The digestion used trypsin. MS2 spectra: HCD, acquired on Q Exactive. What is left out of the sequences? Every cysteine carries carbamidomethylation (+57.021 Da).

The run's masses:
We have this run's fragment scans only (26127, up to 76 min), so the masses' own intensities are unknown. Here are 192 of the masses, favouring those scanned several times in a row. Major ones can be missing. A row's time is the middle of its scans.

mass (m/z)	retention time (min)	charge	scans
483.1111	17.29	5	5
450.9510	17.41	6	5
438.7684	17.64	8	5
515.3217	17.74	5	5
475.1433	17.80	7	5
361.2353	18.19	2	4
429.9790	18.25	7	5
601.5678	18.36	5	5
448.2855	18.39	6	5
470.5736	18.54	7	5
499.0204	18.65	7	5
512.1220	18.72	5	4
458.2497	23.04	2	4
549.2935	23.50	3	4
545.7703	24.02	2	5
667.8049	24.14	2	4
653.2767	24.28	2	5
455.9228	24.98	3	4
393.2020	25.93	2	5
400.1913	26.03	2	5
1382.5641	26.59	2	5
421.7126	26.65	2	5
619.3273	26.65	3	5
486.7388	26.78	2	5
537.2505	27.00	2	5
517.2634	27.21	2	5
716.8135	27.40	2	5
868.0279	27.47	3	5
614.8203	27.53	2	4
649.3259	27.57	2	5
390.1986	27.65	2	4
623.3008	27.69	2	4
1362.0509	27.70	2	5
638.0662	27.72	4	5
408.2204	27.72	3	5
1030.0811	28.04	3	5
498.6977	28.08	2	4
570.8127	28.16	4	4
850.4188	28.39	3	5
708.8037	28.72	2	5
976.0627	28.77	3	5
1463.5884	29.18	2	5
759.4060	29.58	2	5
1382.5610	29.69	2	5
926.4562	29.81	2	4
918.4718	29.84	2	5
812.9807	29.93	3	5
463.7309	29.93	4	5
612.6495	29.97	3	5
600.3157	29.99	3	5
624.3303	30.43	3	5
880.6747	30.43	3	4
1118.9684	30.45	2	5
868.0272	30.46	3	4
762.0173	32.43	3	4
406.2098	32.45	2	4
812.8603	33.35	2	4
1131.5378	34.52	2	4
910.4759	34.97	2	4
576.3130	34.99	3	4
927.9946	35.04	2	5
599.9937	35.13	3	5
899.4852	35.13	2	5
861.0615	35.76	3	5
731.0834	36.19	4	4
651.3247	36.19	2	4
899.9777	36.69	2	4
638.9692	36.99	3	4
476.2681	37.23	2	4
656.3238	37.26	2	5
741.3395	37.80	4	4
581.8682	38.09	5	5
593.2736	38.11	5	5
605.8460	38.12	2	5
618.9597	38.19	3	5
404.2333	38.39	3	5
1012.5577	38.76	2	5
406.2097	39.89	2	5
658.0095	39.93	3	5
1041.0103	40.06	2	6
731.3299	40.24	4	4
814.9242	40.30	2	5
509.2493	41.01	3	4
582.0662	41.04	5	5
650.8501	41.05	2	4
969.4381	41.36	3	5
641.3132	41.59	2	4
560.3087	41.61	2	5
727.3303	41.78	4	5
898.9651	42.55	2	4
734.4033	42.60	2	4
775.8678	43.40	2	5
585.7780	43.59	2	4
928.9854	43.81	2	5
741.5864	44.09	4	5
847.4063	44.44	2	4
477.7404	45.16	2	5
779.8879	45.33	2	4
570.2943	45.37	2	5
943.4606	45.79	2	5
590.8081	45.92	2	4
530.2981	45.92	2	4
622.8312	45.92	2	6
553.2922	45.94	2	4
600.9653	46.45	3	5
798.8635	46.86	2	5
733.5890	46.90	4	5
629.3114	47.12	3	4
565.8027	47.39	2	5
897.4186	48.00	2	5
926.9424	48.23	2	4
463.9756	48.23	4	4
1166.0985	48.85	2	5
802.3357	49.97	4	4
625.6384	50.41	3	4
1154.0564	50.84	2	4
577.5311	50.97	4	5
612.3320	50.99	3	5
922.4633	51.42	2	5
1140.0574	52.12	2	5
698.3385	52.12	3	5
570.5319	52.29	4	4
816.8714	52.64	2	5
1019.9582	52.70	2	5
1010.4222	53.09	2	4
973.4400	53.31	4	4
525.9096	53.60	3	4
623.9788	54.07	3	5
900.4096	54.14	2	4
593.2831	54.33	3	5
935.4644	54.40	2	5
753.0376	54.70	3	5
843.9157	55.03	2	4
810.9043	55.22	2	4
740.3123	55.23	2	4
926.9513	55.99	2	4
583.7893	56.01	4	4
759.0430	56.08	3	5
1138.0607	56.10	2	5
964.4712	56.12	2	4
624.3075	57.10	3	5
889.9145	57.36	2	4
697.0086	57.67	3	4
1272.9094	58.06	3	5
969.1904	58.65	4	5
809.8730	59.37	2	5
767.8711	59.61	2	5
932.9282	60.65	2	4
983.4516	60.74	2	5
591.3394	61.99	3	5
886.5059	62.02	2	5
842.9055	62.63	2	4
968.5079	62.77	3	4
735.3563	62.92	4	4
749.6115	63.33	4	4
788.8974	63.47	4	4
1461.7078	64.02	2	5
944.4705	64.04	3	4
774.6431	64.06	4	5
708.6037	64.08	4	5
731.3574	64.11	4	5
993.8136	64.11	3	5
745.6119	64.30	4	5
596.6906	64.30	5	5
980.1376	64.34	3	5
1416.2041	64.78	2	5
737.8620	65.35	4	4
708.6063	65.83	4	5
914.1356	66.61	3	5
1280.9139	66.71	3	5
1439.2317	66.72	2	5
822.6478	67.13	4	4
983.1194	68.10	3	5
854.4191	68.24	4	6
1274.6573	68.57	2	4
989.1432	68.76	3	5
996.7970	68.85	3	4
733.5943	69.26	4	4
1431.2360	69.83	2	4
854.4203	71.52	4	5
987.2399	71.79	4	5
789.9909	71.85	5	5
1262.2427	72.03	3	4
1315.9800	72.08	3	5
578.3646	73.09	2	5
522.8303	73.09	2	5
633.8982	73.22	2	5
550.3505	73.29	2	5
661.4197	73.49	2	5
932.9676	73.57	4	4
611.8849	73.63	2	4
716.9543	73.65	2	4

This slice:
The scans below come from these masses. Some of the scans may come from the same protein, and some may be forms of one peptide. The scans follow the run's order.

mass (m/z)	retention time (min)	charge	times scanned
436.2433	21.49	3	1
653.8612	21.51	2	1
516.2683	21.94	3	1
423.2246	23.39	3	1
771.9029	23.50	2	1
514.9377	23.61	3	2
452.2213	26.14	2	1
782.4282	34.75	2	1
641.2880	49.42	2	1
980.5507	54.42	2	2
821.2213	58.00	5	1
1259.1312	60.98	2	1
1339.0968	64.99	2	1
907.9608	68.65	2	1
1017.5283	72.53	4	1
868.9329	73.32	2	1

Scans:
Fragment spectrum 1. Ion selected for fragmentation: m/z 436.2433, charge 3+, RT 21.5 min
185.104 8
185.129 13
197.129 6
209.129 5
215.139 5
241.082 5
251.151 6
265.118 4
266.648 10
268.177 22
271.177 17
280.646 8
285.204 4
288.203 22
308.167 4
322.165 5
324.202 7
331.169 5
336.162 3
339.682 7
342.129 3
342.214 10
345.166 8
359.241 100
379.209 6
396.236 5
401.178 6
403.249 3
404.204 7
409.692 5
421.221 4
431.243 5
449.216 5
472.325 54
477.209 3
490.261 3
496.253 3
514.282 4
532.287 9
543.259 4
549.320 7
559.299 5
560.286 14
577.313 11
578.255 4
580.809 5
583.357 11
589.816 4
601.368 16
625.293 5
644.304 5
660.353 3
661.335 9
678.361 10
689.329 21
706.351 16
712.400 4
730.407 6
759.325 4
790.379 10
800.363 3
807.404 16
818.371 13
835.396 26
Interpretation: no reliable match

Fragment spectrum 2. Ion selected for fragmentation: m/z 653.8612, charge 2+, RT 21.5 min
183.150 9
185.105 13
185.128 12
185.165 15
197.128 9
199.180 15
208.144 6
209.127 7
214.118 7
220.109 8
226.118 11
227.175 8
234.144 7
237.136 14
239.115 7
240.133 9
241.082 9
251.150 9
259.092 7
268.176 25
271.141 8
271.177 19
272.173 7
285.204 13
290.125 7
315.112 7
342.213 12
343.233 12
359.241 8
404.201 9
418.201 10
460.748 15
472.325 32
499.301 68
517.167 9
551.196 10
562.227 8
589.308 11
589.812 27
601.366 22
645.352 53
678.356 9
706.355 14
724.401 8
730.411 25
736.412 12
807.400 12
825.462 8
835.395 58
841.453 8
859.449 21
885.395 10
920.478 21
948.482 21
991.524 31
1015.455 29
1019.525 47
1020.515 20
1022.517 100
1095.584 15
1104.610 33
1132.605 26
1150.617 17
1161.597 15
Interpretation: not identified

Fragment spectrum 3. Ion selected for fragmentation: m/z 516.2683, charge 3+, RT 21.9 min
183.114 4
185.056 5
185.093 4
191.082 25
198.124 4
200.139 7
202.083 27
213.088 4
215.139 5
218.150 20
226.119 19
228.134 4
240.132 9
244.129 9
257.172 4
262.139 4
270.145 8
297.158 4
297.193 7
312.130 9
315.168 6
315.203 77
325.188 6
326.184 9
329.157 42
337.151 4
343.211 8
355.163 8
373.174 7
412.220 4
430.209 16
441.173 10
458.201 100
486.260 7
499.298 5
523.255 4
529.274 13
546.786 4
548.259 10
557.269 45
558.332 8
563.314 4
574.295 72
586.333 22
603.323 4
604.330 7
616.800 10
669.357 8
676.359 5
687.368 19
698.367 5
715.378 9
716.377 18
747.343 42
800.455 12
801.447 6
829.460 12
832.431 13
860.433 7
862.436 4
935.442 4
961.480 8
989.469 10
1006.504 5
Interpretation: RGDEVW[+3.9949]IEKDPAK, 90%
Peak annotations: 185.09: internal-DP-28 | 200.14: y2-18 | 213.09: internal-DP | 218.15: y2 | 244.13: internal-KD | 297.19: y3-18 | 312.13: b3-17 | 315.20: y3 | 329.16: b3 | 355.16: internal-EKD-18 | 373.17: internal-EKD | 412.22: y4-18 | 441.17: b4-17 | 458.20: b4 | 486.26: internal-IEKD | 529.27: a5 | 557.27: b5 | 616.80: b10^2 | 669.36: y6-18 | 687.37: y6 | 747.34: b6 | 800.46: y7 | 832.43: a7 | 860.43: b7 | 961.48: a8 | 989.47: b8

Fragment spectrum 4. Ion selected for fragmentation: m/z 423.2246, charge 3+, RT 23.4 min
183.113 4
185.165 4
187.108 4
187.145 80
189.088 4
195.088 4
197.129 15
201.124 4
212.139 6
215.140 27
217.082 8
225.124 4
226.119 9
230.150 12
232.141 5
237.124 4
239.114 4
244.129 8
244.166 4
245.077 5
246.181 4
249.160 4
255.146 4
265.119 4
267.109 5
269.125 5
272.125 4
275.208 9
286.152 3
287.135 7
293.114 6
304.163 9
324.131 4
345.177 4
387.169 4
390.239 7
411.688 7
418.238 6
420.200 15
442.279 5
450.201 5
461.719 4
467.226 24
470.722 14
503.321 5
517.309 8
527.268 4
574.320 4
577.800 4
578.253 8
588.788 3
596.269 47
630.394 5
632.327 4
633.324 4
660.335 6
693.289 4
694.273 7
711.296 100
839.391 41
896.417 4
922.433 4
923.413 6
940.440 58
Interpretation: LTLTKDEYER, 99%
Peak annotations: 187.15: a2 | 197.13: b2-18 | 212.14: internal-TK-18 | 215.14: b2 | 217.08: internal-DE-28 | 230.15: internal-TK | 244.13: internal-KD | 245.08: internal-DE | 265.12: internal-EY-28 | 286.15: y2-18 | 287.14: y2-17 | 293.11: internal-EY | 304.16: y2 | 345.18: internal-TKD | 411.69: y6-17^2 | 420.20: y6^2 | 450.20: y3-17 | 461.72: y7-18^2 | 467.23: y3 | 470.72: y7^2 | 527.27: y8^2 | 578.25: y4-18 | 596.27: y4 | 693.29: y5-18 | 694.27: y5-17 | 711.30: y5 | 839.39: y6 | 922.43: y7-18 | 923.41: y7-17 | 940.44: y7

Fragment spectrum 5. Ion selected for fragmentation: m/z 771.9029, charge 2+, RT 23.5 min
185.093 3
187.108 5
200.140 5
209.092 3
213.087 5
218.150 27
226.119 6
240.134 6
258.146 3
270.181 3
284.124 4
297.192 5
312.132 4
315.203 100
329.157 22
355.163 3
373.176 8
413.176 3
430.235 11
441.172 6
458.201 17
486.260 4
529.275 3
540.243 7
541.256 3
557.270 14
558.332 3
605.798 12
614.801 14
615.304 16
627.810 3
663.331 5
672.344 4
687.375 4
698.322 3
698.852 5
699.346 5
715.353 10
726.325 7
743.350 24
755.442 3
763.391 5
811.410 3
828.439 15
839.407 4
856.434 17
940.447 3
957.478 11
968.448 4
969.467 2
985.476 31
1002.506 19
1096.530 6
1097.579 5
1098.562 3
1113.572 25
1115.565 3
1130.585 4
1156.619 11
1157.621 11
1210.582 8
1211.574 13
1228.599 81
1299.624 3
Against scan 3, the neutral mass is about 3.99 Da lighter. Shared peaks include scan 3's b3, b4, b5, y2, y3 and y6. Shifted by that mass, divided by the ion's charge: scan 3's b6 to 743.35, b7 to 856.43, b8 to 985.48, b10^2 to 614.80.
Interpretation: RGDEVWIEKDPAK, 99%
Peak annotations: 185.09: internal-DP-28 | 200.14: y2-18 | 213.09: internal-DP | 218.15: y2 | 240.13: internal-EK-18 | 258.15: internal-EK | 284.12: internal-DPA | 297.19: y3-18 | 312.13: b3-17 | 315.20: y3 | 329.16: b3 | 355.16: internal-EKD-18 | 373.18: internal-EKD | 430.24: y4 | 441.17: b4-17 | 458.20: b4 | 486.26: internal-IEKD | 529.28: a5 | 540.24: b5-17 | 557.27: b5 | 558.33: y5 | 605.80: b10-18^2 | 614.80: b10^2 | 615.30: b10^2 isotope | 663.33: b11^2 | 687.38: y6 | 698.85: b12^2 | 715.35: a6 | 726.33: b6-17 | 743.35: b6 | 763.39: precursor-17^2 | 828.44: a7 | 839.41: b7-17 | 856.43: b7 | 957.48: a8 | 968.45: b8-17 | 985.48: b8 | 1113.57: b9 | 1210.58: b10-18 | 1211.57: b10-17 | 1228.60: b10

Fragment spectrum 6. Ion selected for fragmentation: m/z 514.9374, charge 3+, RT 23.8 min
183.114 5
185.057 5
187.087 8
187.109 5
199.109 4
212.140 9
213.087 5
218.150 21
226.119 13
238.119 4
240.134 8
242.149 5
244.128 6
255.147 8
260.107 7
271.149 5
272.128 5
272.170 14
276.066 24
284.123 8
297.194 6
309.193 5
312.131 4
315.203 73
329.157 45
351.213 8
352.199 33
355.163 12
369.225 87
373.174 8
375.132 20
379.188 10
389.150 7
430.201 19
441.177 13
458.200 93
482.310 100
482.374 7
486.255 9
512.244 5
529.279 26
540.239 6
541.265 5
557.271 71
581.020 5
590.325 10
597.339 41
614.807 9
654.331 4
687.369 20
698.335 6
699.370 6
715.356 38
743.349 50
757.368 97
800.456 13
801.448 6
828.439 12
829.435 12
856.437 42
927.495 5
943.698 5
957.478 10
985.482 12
The same neutral mass as scan 5, in a different charge state and at about the same time. Shared peaks include scan 5's b5, b6, b7, b8, b10^2, y2, y3 and y6.
Interpretation: RGDEVWIEKDPAK, 99%
Peak annotations: 218.15: y2 | 271.15: y5-17^2 | 284.12: internal-DPA | 297.19: y3-18 | 312.13: b3-17 | 315.20: y3 | 329.16: b3 | 355.16: internal-EKD-18 | 373.17: internal-EKD | 441.18: b4-17 | 458.20: b4 | 486.26: internal-IEKD | 540.24: b5-17 | 557.27: b5 | 614.81: b10^2 | 654.33: b11-18^2 | 687.37: y6 | 715.36: a6 | 743.35: b6 | 800.46: y7 | 828.44: a7 | 856.44: b7 | 957.48: a8 | 985.48: b8
Another precursor seems to contribute: TAVCDIPPR (2+, m/z 514.76): 272.17: y2 | 369.23: y3 | 482.31: y4 | 597.34: y5 | 757.37: y6

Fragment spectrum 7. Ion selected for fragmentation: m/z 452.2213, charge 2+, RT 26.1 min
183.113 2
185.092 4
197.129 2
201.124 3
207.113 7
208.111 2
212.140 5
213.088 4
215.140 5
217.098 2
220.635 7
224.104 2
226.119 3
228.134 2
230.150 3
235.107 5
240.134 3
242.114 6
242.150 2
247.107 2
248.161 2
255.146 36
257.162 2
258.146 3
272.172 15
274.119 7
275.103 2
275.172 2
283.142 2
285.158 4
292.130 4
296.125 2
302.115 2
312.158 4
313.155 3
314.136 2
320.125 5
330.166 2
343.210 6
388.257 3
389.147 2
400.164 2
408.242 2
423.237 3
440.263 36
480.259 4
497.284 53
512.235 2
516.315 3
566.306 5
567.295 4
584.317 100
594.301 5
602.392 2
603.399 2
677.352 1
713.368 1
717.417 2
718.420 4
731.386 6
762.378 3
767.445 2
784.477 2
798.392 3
Interpretation: DGFSGPAPR, 99%
Peak annotations: 207.11: internal-FS-28 | 217.10: internal-FS-18 | 220.64: y4^2 | 224.10: internal-SGP-18 | 226.12: internal-GPA | 235.11: internal-FS | 242.11: internal-SGP | 255.15: y2-17 | 272.17: y2 | 292.13: a3 | 302.12: b3-18 | 320.13: b3 | 343.21: y3 | 389.15: b4-18 | 423.24: y4-17 | 440.26: y4 | 480.26: y5-17 | 497.28: y5 | 566.31: y6-18 | 567.30: y6-17 | 584.32: y6 | 713.37: y7-18 | 731.39: y7

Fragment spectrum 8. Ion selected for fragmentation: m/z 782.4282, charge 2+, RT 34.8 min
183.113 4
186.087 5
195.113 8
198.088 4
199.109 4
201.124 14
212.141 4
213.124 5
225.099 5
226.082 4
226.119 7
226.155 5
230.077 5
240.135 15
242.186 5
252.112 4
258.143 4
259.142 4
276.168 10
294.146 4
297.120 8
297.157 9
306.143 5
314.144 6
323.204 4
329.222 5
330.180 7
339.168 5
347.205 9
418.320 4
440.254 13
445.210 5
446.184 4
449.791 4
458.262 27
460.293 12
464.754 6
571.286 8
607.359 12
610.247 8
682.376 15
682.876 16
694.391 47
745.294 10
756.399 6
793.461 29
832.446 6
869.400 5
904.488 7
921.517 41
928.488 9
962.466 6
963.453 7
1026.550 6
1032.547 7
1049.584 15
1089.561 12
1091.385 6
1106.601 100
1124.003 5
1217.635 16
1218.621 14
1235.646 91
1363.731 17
Interpretation: SLKEGQQVSFIATR, 99%
Peak annotations: 183.11: b2-18 | 186.09: internal-GQ | 201.12: b2 | 240.14: internal-KE-18 | 242.19: internal-LK | 258.14: internal-KE | 259.14: y2-17 | 276.17: y2 | 314.14: internal-GQQ | 329.22: b3 | 330.18: y3-17 | 347.21: y3 | 440.25: b4-18 | 458.26: b4 | 460.29: y4 | 607.36: y5 | 682.38: y12^2 | 682.88: y12^2 isotope | 694.39: y6 | 793.46: y7 | 904.49: y8-17 | 921.52: y8 | 1032.55: y9-17 | 1049.58: y9 | 1089.56: y10-17 | 1106.60: y10 | 1218.62: y11-17 | 1235.65: y11 | 1363.73: y12

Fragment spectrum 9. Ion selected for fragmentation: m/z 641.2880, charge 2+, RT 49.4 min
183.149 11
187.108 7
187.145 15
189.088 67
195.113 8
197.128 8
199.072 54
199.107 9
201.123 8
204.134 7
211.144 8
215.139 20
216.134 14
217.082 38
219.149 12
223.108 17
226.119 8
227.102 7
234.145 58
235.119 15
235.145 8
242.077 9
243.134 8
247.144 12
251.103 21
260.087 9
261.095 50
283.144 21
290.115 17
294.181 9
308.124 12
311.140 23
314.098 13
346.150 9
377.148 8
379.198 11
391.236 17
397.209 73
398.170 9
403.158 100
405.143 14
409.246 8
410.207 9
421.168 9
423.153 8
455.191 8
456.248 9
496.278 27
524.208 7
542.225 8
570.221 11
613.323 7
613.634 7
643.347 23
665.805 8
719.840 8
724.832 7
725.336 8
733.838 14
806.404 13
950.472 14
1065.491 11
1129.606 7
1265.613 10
Interpretation: DTDGSYFVYSK, 99%
Peak annotations: 189.09: a2 | 199.07: b2-18 | 216.13: y2-18 | 217.08: b2 | 234.15: y2 | 242.08: internal-DGS-18 | 260.09: internal-DGS | 290.12: internal-GSY-18 | 308.12: internal-GSY | 314.10: b3-18 | 379.20: y3-18 | 397.21: y3 | 398.17: internal-SYF | 410.21: internal-YFV | 423.15: internal-DGSY | 455.19: internal-GSYF | 496.28: y4 | 643.35: y5 | 806.40: y6 | 950.47: y8 | 1065.49: y9

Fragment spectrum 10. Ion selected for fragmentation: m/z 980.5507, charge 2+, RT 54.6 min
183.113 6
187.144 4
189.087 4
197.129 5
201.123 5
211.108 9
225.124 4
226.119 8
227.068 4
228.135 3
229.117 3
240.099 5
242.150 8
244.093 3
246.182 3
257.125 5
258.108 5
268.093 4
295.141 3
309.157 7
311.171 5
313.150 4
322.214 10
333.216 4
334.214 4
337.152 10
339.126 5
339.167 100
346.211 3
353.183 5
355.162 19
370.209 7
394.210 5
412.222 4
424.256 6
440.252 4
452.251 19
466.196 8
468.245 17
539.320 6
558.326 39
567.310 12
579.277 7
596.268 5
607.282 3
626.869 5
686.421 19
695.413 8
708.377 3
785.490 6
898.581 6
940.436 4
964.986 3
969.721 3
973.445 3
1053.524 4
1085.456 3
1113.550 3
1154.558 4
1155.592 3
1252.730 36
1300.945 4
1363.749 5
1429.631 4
Interpretation: [-17.0265]-QVQLQQPGAELVKPGASVK, 99%
Peak annotations: 183.11: a2 | 211.11: b2 | 226.12: internal-QP | 228.14: internal-VQ | 240.10: internal-GAE-18 | 242.15: internal-QL | 246.18: y2 | 257.13: internal-QQ | 258.11: internal-GAE | 311.17: a3 | 313.15: internal-PGAS | 333.22: y3 | 339.17: b3 | 355.16: internal-PGAE | 370.21: internal-QLQ | 412.22: internal-PGASV | 424.26: a4 | 452.25: b4 | 468.25: internal-PGAEL | 558.33: y6 | 626.87: y13^2 | 686.42: y7 | 785.49: y8 | 898.58: y9 | 1252.73: y13 | 1363.75: y14-17

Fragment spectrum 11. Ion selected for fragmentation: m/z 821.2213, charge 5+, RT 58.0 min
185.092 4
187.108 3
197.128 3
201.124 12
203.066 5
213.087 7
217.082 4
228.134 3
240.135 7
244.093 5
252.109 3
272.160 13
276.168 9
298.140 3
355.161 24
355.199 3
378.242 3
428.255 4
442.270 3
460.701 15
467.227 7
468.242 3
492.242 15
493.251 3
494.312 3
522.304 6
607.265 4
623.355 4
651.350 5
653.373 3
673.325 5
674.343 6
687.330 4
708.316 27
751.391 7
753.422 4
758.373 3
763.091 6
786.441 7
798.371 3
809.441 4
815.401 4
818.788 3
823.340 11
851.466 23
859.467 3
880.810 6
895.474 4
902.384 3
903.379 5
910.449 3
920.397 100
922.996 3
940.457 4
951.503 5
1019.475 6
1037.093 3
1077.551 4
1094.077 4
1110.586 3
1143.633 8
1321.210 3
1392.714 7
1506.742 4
Interpretation: TVAIHTLDPEKLGQGGVQKVDVPAADLSDQVPDTDSETR, 99%
Peak annotations: 185.09: internal-DP-28 | 197.13: internal-VP | 201.12: b2 | 203.07: internal-SD | 213.09: internal-DP | 217.08: internal-DT | 228.13: internal-VQ | 240.14: internal-PAA | 244.09: internal-DQ | 272.16: b3 | 276.17: y2 | 355.16: internal-PAAD | 355.20: internal-PEK | 442.27: internal-KVDV | 460.70: y8^2 | 467.23: internal-HTLD | 492.24: y4 | 494.31: a5 | 522.30: b5 | 607.27: y5 | 623.36: b6 | 651.35: b12-17^2 | 708.32: y6 | 809.44: b16^2 | 818.79: b24^3 | 823.34: y7 | 851.47: b8 | 880.81: b26^3 | 902.38: y8-18 | 903.38: y8-17 | 920.40: y8 | 923.00: b18^2 | 1019.48: y9 | 1077.55: b10 | 1094.08: b21^2 | 1143.63: b22^2

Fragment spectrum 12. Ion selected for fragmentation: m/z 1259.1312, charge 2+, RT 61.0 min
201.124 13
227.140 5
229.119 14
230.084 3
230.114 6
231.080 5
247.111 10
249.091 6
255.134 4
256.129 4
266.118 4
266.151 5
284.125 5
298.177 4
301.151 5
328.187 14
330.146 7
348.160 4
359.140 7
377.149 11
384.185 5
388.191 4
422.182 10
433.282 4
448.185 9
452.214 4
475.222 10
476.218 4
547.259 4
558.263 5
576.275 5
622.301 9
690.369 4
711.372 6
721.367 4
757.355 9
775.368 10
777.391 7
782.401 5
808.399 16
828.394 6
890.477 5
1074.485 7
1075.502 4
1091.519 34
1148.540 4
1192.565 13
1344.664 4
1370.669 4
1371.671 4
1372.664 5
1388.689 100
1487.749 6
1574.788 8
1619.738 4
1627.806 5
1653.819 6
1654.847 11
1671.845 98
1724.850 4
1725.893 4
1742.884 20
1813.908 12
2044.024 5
Interpretation: DIVM[+15.9949]TQAT[-18.0106]PSALVTPGESVSISCR, 30%; DIVM[+15.9949]TQT[-18.0106]APSALVTPGESVSISCR, 5%
The peaks leave doubt about the order of one residue pair.
Peak annotations (best match): 201.12: a2 | 229.12: b2 | 256.13: internal-PSA | 284.13: internal-PGE | 298.18: internal-VTP | 301.15: internal-TQA | 328.19: b3 | 348.16: internal-VM[+15.9949]T | 359.14: internal-M[+15.9949]TQ-18 | 377.15: internal-M[+15.9949]TQ | 422.18: y3 | 448.19: internal-M[+15.9949]TQA | 475.22: b4 | 476.22: internal-VM[+15.9949]TQ | 558.26: b5-18 | 576.28: b5 | 622.30: y5 | 711.37: b7-64 | 721.37: y6 | 757.36: b7-18 | 775.37: b7 | 808.40: y7 | 1074.49: y10-17 | 1091.52: y10 | 1192.57: y11 | 1724.85: y17-18 | 1742.88: y17 | 1813.91: y18

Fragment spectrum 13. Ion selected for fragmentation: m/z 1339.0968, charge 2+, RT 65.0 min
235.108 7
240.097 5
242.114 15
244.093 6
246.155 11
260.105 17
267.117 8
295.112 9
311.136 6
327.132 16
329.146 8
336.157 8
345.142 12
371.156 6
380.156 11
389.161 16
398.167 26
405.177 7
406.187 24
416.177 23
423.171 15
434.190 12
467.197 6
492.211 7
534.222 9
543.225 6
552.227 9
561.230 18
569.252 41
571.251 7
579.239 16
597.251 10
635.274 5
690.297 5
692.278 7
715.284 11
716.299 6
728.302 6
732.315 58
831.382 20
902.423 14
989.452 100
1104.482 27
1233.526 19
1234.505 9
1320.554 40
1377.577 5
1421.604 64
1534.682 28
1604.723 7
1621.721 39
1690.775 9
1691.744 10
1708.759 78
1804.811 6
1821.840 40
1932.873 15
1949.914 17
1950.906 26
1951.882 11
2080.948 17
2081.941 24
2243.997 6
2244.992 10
Interpretation: SSSTAYMQLSSLTSEDSAVYYCAR, 99%
Peak annotations: 235.11: internal-AY | 244.09: b3-18 | 246.16: y2 | 260.11: internal-MQ | 267.12: internal-YM-28 | 295.11: internal-YM | 336.16: internal-TAY | 345.14: b4-18 | 389.16: y3-17 | 406.19: y3 | 416.18: b5-18 | 423.17: internal-YMQ | 434.19: b5 | 467.20: internal-TAYM | 552.23: y4-17 | 569.25: y4 | 579.24: b6-18 | 597.25: b6 | 715.28: y5-17 | 728.30: b7 | 732.32: y5 | 831.38: y6 | 902.42: y7 | 989.45: y8 | 1104.48: y9 | 1233.53: y10 | 1320.55: y11 | 1421.60: y12 | 1534.68: y13 | 1621.72: y14 | 1691.74: y15-17 | 1708.76: y15 | 1804.81: y16-17 | 1821.84: y16 | 1932.87: y17-17 | 1949.91: y17 | 1950.91: y17 isotope | 2080.95: y18 | 2081.94: y18 isotope | 2244.00: y19 | 2244.99: y19 isotope

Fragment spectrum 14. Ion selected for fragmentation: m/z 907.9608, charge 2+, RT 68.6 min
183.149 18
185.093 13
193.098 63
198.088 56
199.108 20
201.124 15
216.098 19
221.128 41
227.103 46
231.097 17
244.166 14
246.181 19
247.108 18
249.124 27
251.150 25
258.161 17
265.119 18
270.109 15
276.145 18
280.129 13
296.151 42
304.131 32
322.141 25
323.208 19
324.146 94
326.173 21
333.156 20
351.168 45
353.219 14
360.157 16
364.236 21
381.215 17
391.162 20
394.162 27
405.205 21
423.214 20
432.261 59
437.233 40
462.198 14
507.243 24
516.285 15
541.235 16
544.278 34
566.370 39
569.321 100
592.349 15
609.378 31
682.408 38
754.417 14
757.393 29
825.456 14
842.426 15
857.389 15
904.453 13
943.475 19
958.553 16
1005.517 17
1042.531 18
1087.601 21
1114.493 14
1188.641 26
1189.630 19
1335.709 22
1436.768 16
Interpretation: ASGYTFTEYIIHWVK, 99%
Peak annotations: 198.09: b3-18 | 216.10: b3 | 246.18: y2 | 304.13: internal-GYT-18 | 322.14: internal-GYT | 364.24: internal-IIH | 394.16: internal-TEY | 423.21: internal-HWV | 432.26: y3 | 437.23: internal-IHW | 462.20: b5-18 | 507.24: internal-TEYI | 569.32: y4 | 682.41: y5 | 958.55: y7 | 1087.60: y8 | 1188.64: y9 | 1335.71: y10 | 1436.77: y11

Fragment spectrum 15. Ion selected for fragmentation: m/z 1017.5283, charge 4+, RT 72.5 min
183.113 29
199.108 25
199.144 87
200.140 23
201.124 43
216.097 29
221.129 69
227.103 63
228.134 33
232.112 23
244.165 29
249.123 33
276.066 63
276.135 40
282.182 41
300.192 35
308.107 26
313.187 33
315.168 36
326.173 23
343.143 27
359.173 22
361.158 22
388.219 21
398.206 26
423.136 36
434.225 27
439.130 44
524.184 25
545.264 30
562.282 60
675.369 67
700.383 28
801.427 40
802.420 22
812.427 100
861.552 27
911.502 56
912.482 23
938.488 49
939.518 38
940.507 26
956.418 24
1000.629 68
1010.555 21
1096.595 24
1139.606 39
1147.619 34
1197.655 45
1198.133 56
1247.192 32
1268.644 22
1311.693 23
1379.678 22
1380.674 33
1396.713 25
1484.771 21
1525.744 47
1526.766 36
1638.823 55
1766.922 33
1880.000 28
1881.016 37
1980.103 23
Interpretation: VVTFCDYAQNTFQVTTGGVVLKLEQEEVVHLQATDK, 90%
Peak annotations: 183.11: internal-VT-18 | 199.14: b2 | 200.14: internal-QV-28 | 201.12: internal-VT | 216.10: internal-NT | 221.13: internal-TF-28 | 228.13: internal-QV | 249.12: internal-TF | 276.07: internal-CD | 276.14: internal-FQ | 282.18: b3-18 | 300.19: b3 | 308.11: internal-FC | 313.19: internal-LQA | 315.17: internal-TGGV | 398.21: y7-17^2 | 423.14: internal-FCD | 434.23: y4 | 439.13: internal-CDY | 524.18: internal-TFCD | 545.26: y5-17 | 562.28: y5 | 675.37: y6 | 812.43: y7 | 911.50: y8 | 940.51: y16^2 | 956.42: b8 | 1010.56: y9 | 1096.60: y20^2 | 1139.61: y10 | 1197.66: y22^2 | 1247.19: y23^2 | 1268.64: y11 | 1379.68: y12-17 | 1380.67: y12-17 isotope | 1396.71: y12 | 1525.74: y13 | 1638.82: y14 | 1766.92: y15 | 1880.00: y16 | 1881.02: y16 isotope

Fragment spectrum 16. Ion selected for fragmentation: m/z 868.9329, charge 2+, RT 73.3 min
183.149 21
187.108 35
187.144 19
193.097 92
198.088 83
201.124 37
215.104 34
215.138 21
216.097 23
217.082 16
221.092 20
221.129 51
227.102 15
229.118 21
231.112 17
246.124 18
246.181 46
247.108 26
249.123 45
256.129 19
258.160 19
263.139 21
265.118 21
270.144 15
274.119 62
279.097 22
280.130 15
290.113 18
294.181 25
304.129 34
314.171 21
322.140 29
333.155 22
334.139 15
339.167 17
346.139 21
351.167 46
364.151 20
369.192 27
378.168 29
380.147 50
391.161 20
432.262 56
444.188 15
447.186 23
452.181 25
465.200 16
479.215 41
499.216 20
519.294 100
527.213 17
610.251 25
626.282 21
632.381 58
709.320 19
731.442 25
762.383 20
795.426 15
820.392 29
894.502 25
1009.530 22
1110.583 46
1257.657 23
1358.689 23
Interpretation: ASGYTFTDYVISWVK, 99%
Peak annotations: 198.09: b3-18 | 216.10: b3 | 246.18: y2 | 304.13: internal-GYT-18 | 322.14: internal-GYT | 346.14: internal-FTD-18 | 364.15: internal-FTD | 378.17: internal-DYV | 380.15: internal-TDY | 432.26: y3 | 465.20: internal-TFTD | 479.22: internal-TDYV | 519.29: y4 | 527.21: internal-FTDY | 632.38: y5 | 731.44: y6 | 894.50: y7 | 1009.53: y8 | 1110.58: y9 | 1257.66: y10 | 1358.69: y11

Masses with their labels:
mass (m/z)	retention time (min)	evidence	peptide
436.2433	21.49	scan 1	not assigned
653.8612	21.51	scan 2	not assigned
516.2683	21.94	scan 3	RGDEVW[+3.9949]IEKDPAK
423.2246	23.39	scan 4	LTLTKDEYER
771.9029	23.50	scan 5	RGDEVWIEKDPAK
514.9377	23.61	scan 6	RGDEVWIEKDPAK
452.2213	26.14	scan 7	DGFSGPAPR
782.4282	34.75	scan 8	SLKEGQQVSFIATR
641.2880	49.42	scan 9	DTDGSYFVYSK
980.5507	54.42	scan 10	[-17.0265]-QVQLQQPGAELVKPGASVK
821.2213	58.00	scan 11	TVAIHTLDPEKLGQGGVQKVDVPAADLSDQVPDTDSETR
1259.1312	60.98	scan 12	DIVM[+15.9949]TQAT[-18.0106]PSALVTPGESVSISCR (only a guess)
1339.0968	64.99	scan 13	SSSTAYMQLSSLTSEDSAVYYCAR
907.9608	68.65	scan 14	ASGYTFTEYIIHWVK
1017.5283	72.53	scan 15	VVTFCDYAQNTFQVTTGGVVLKLEQEEVVHLQATDK
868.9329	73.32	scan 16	ASGYTFTDYVISWVK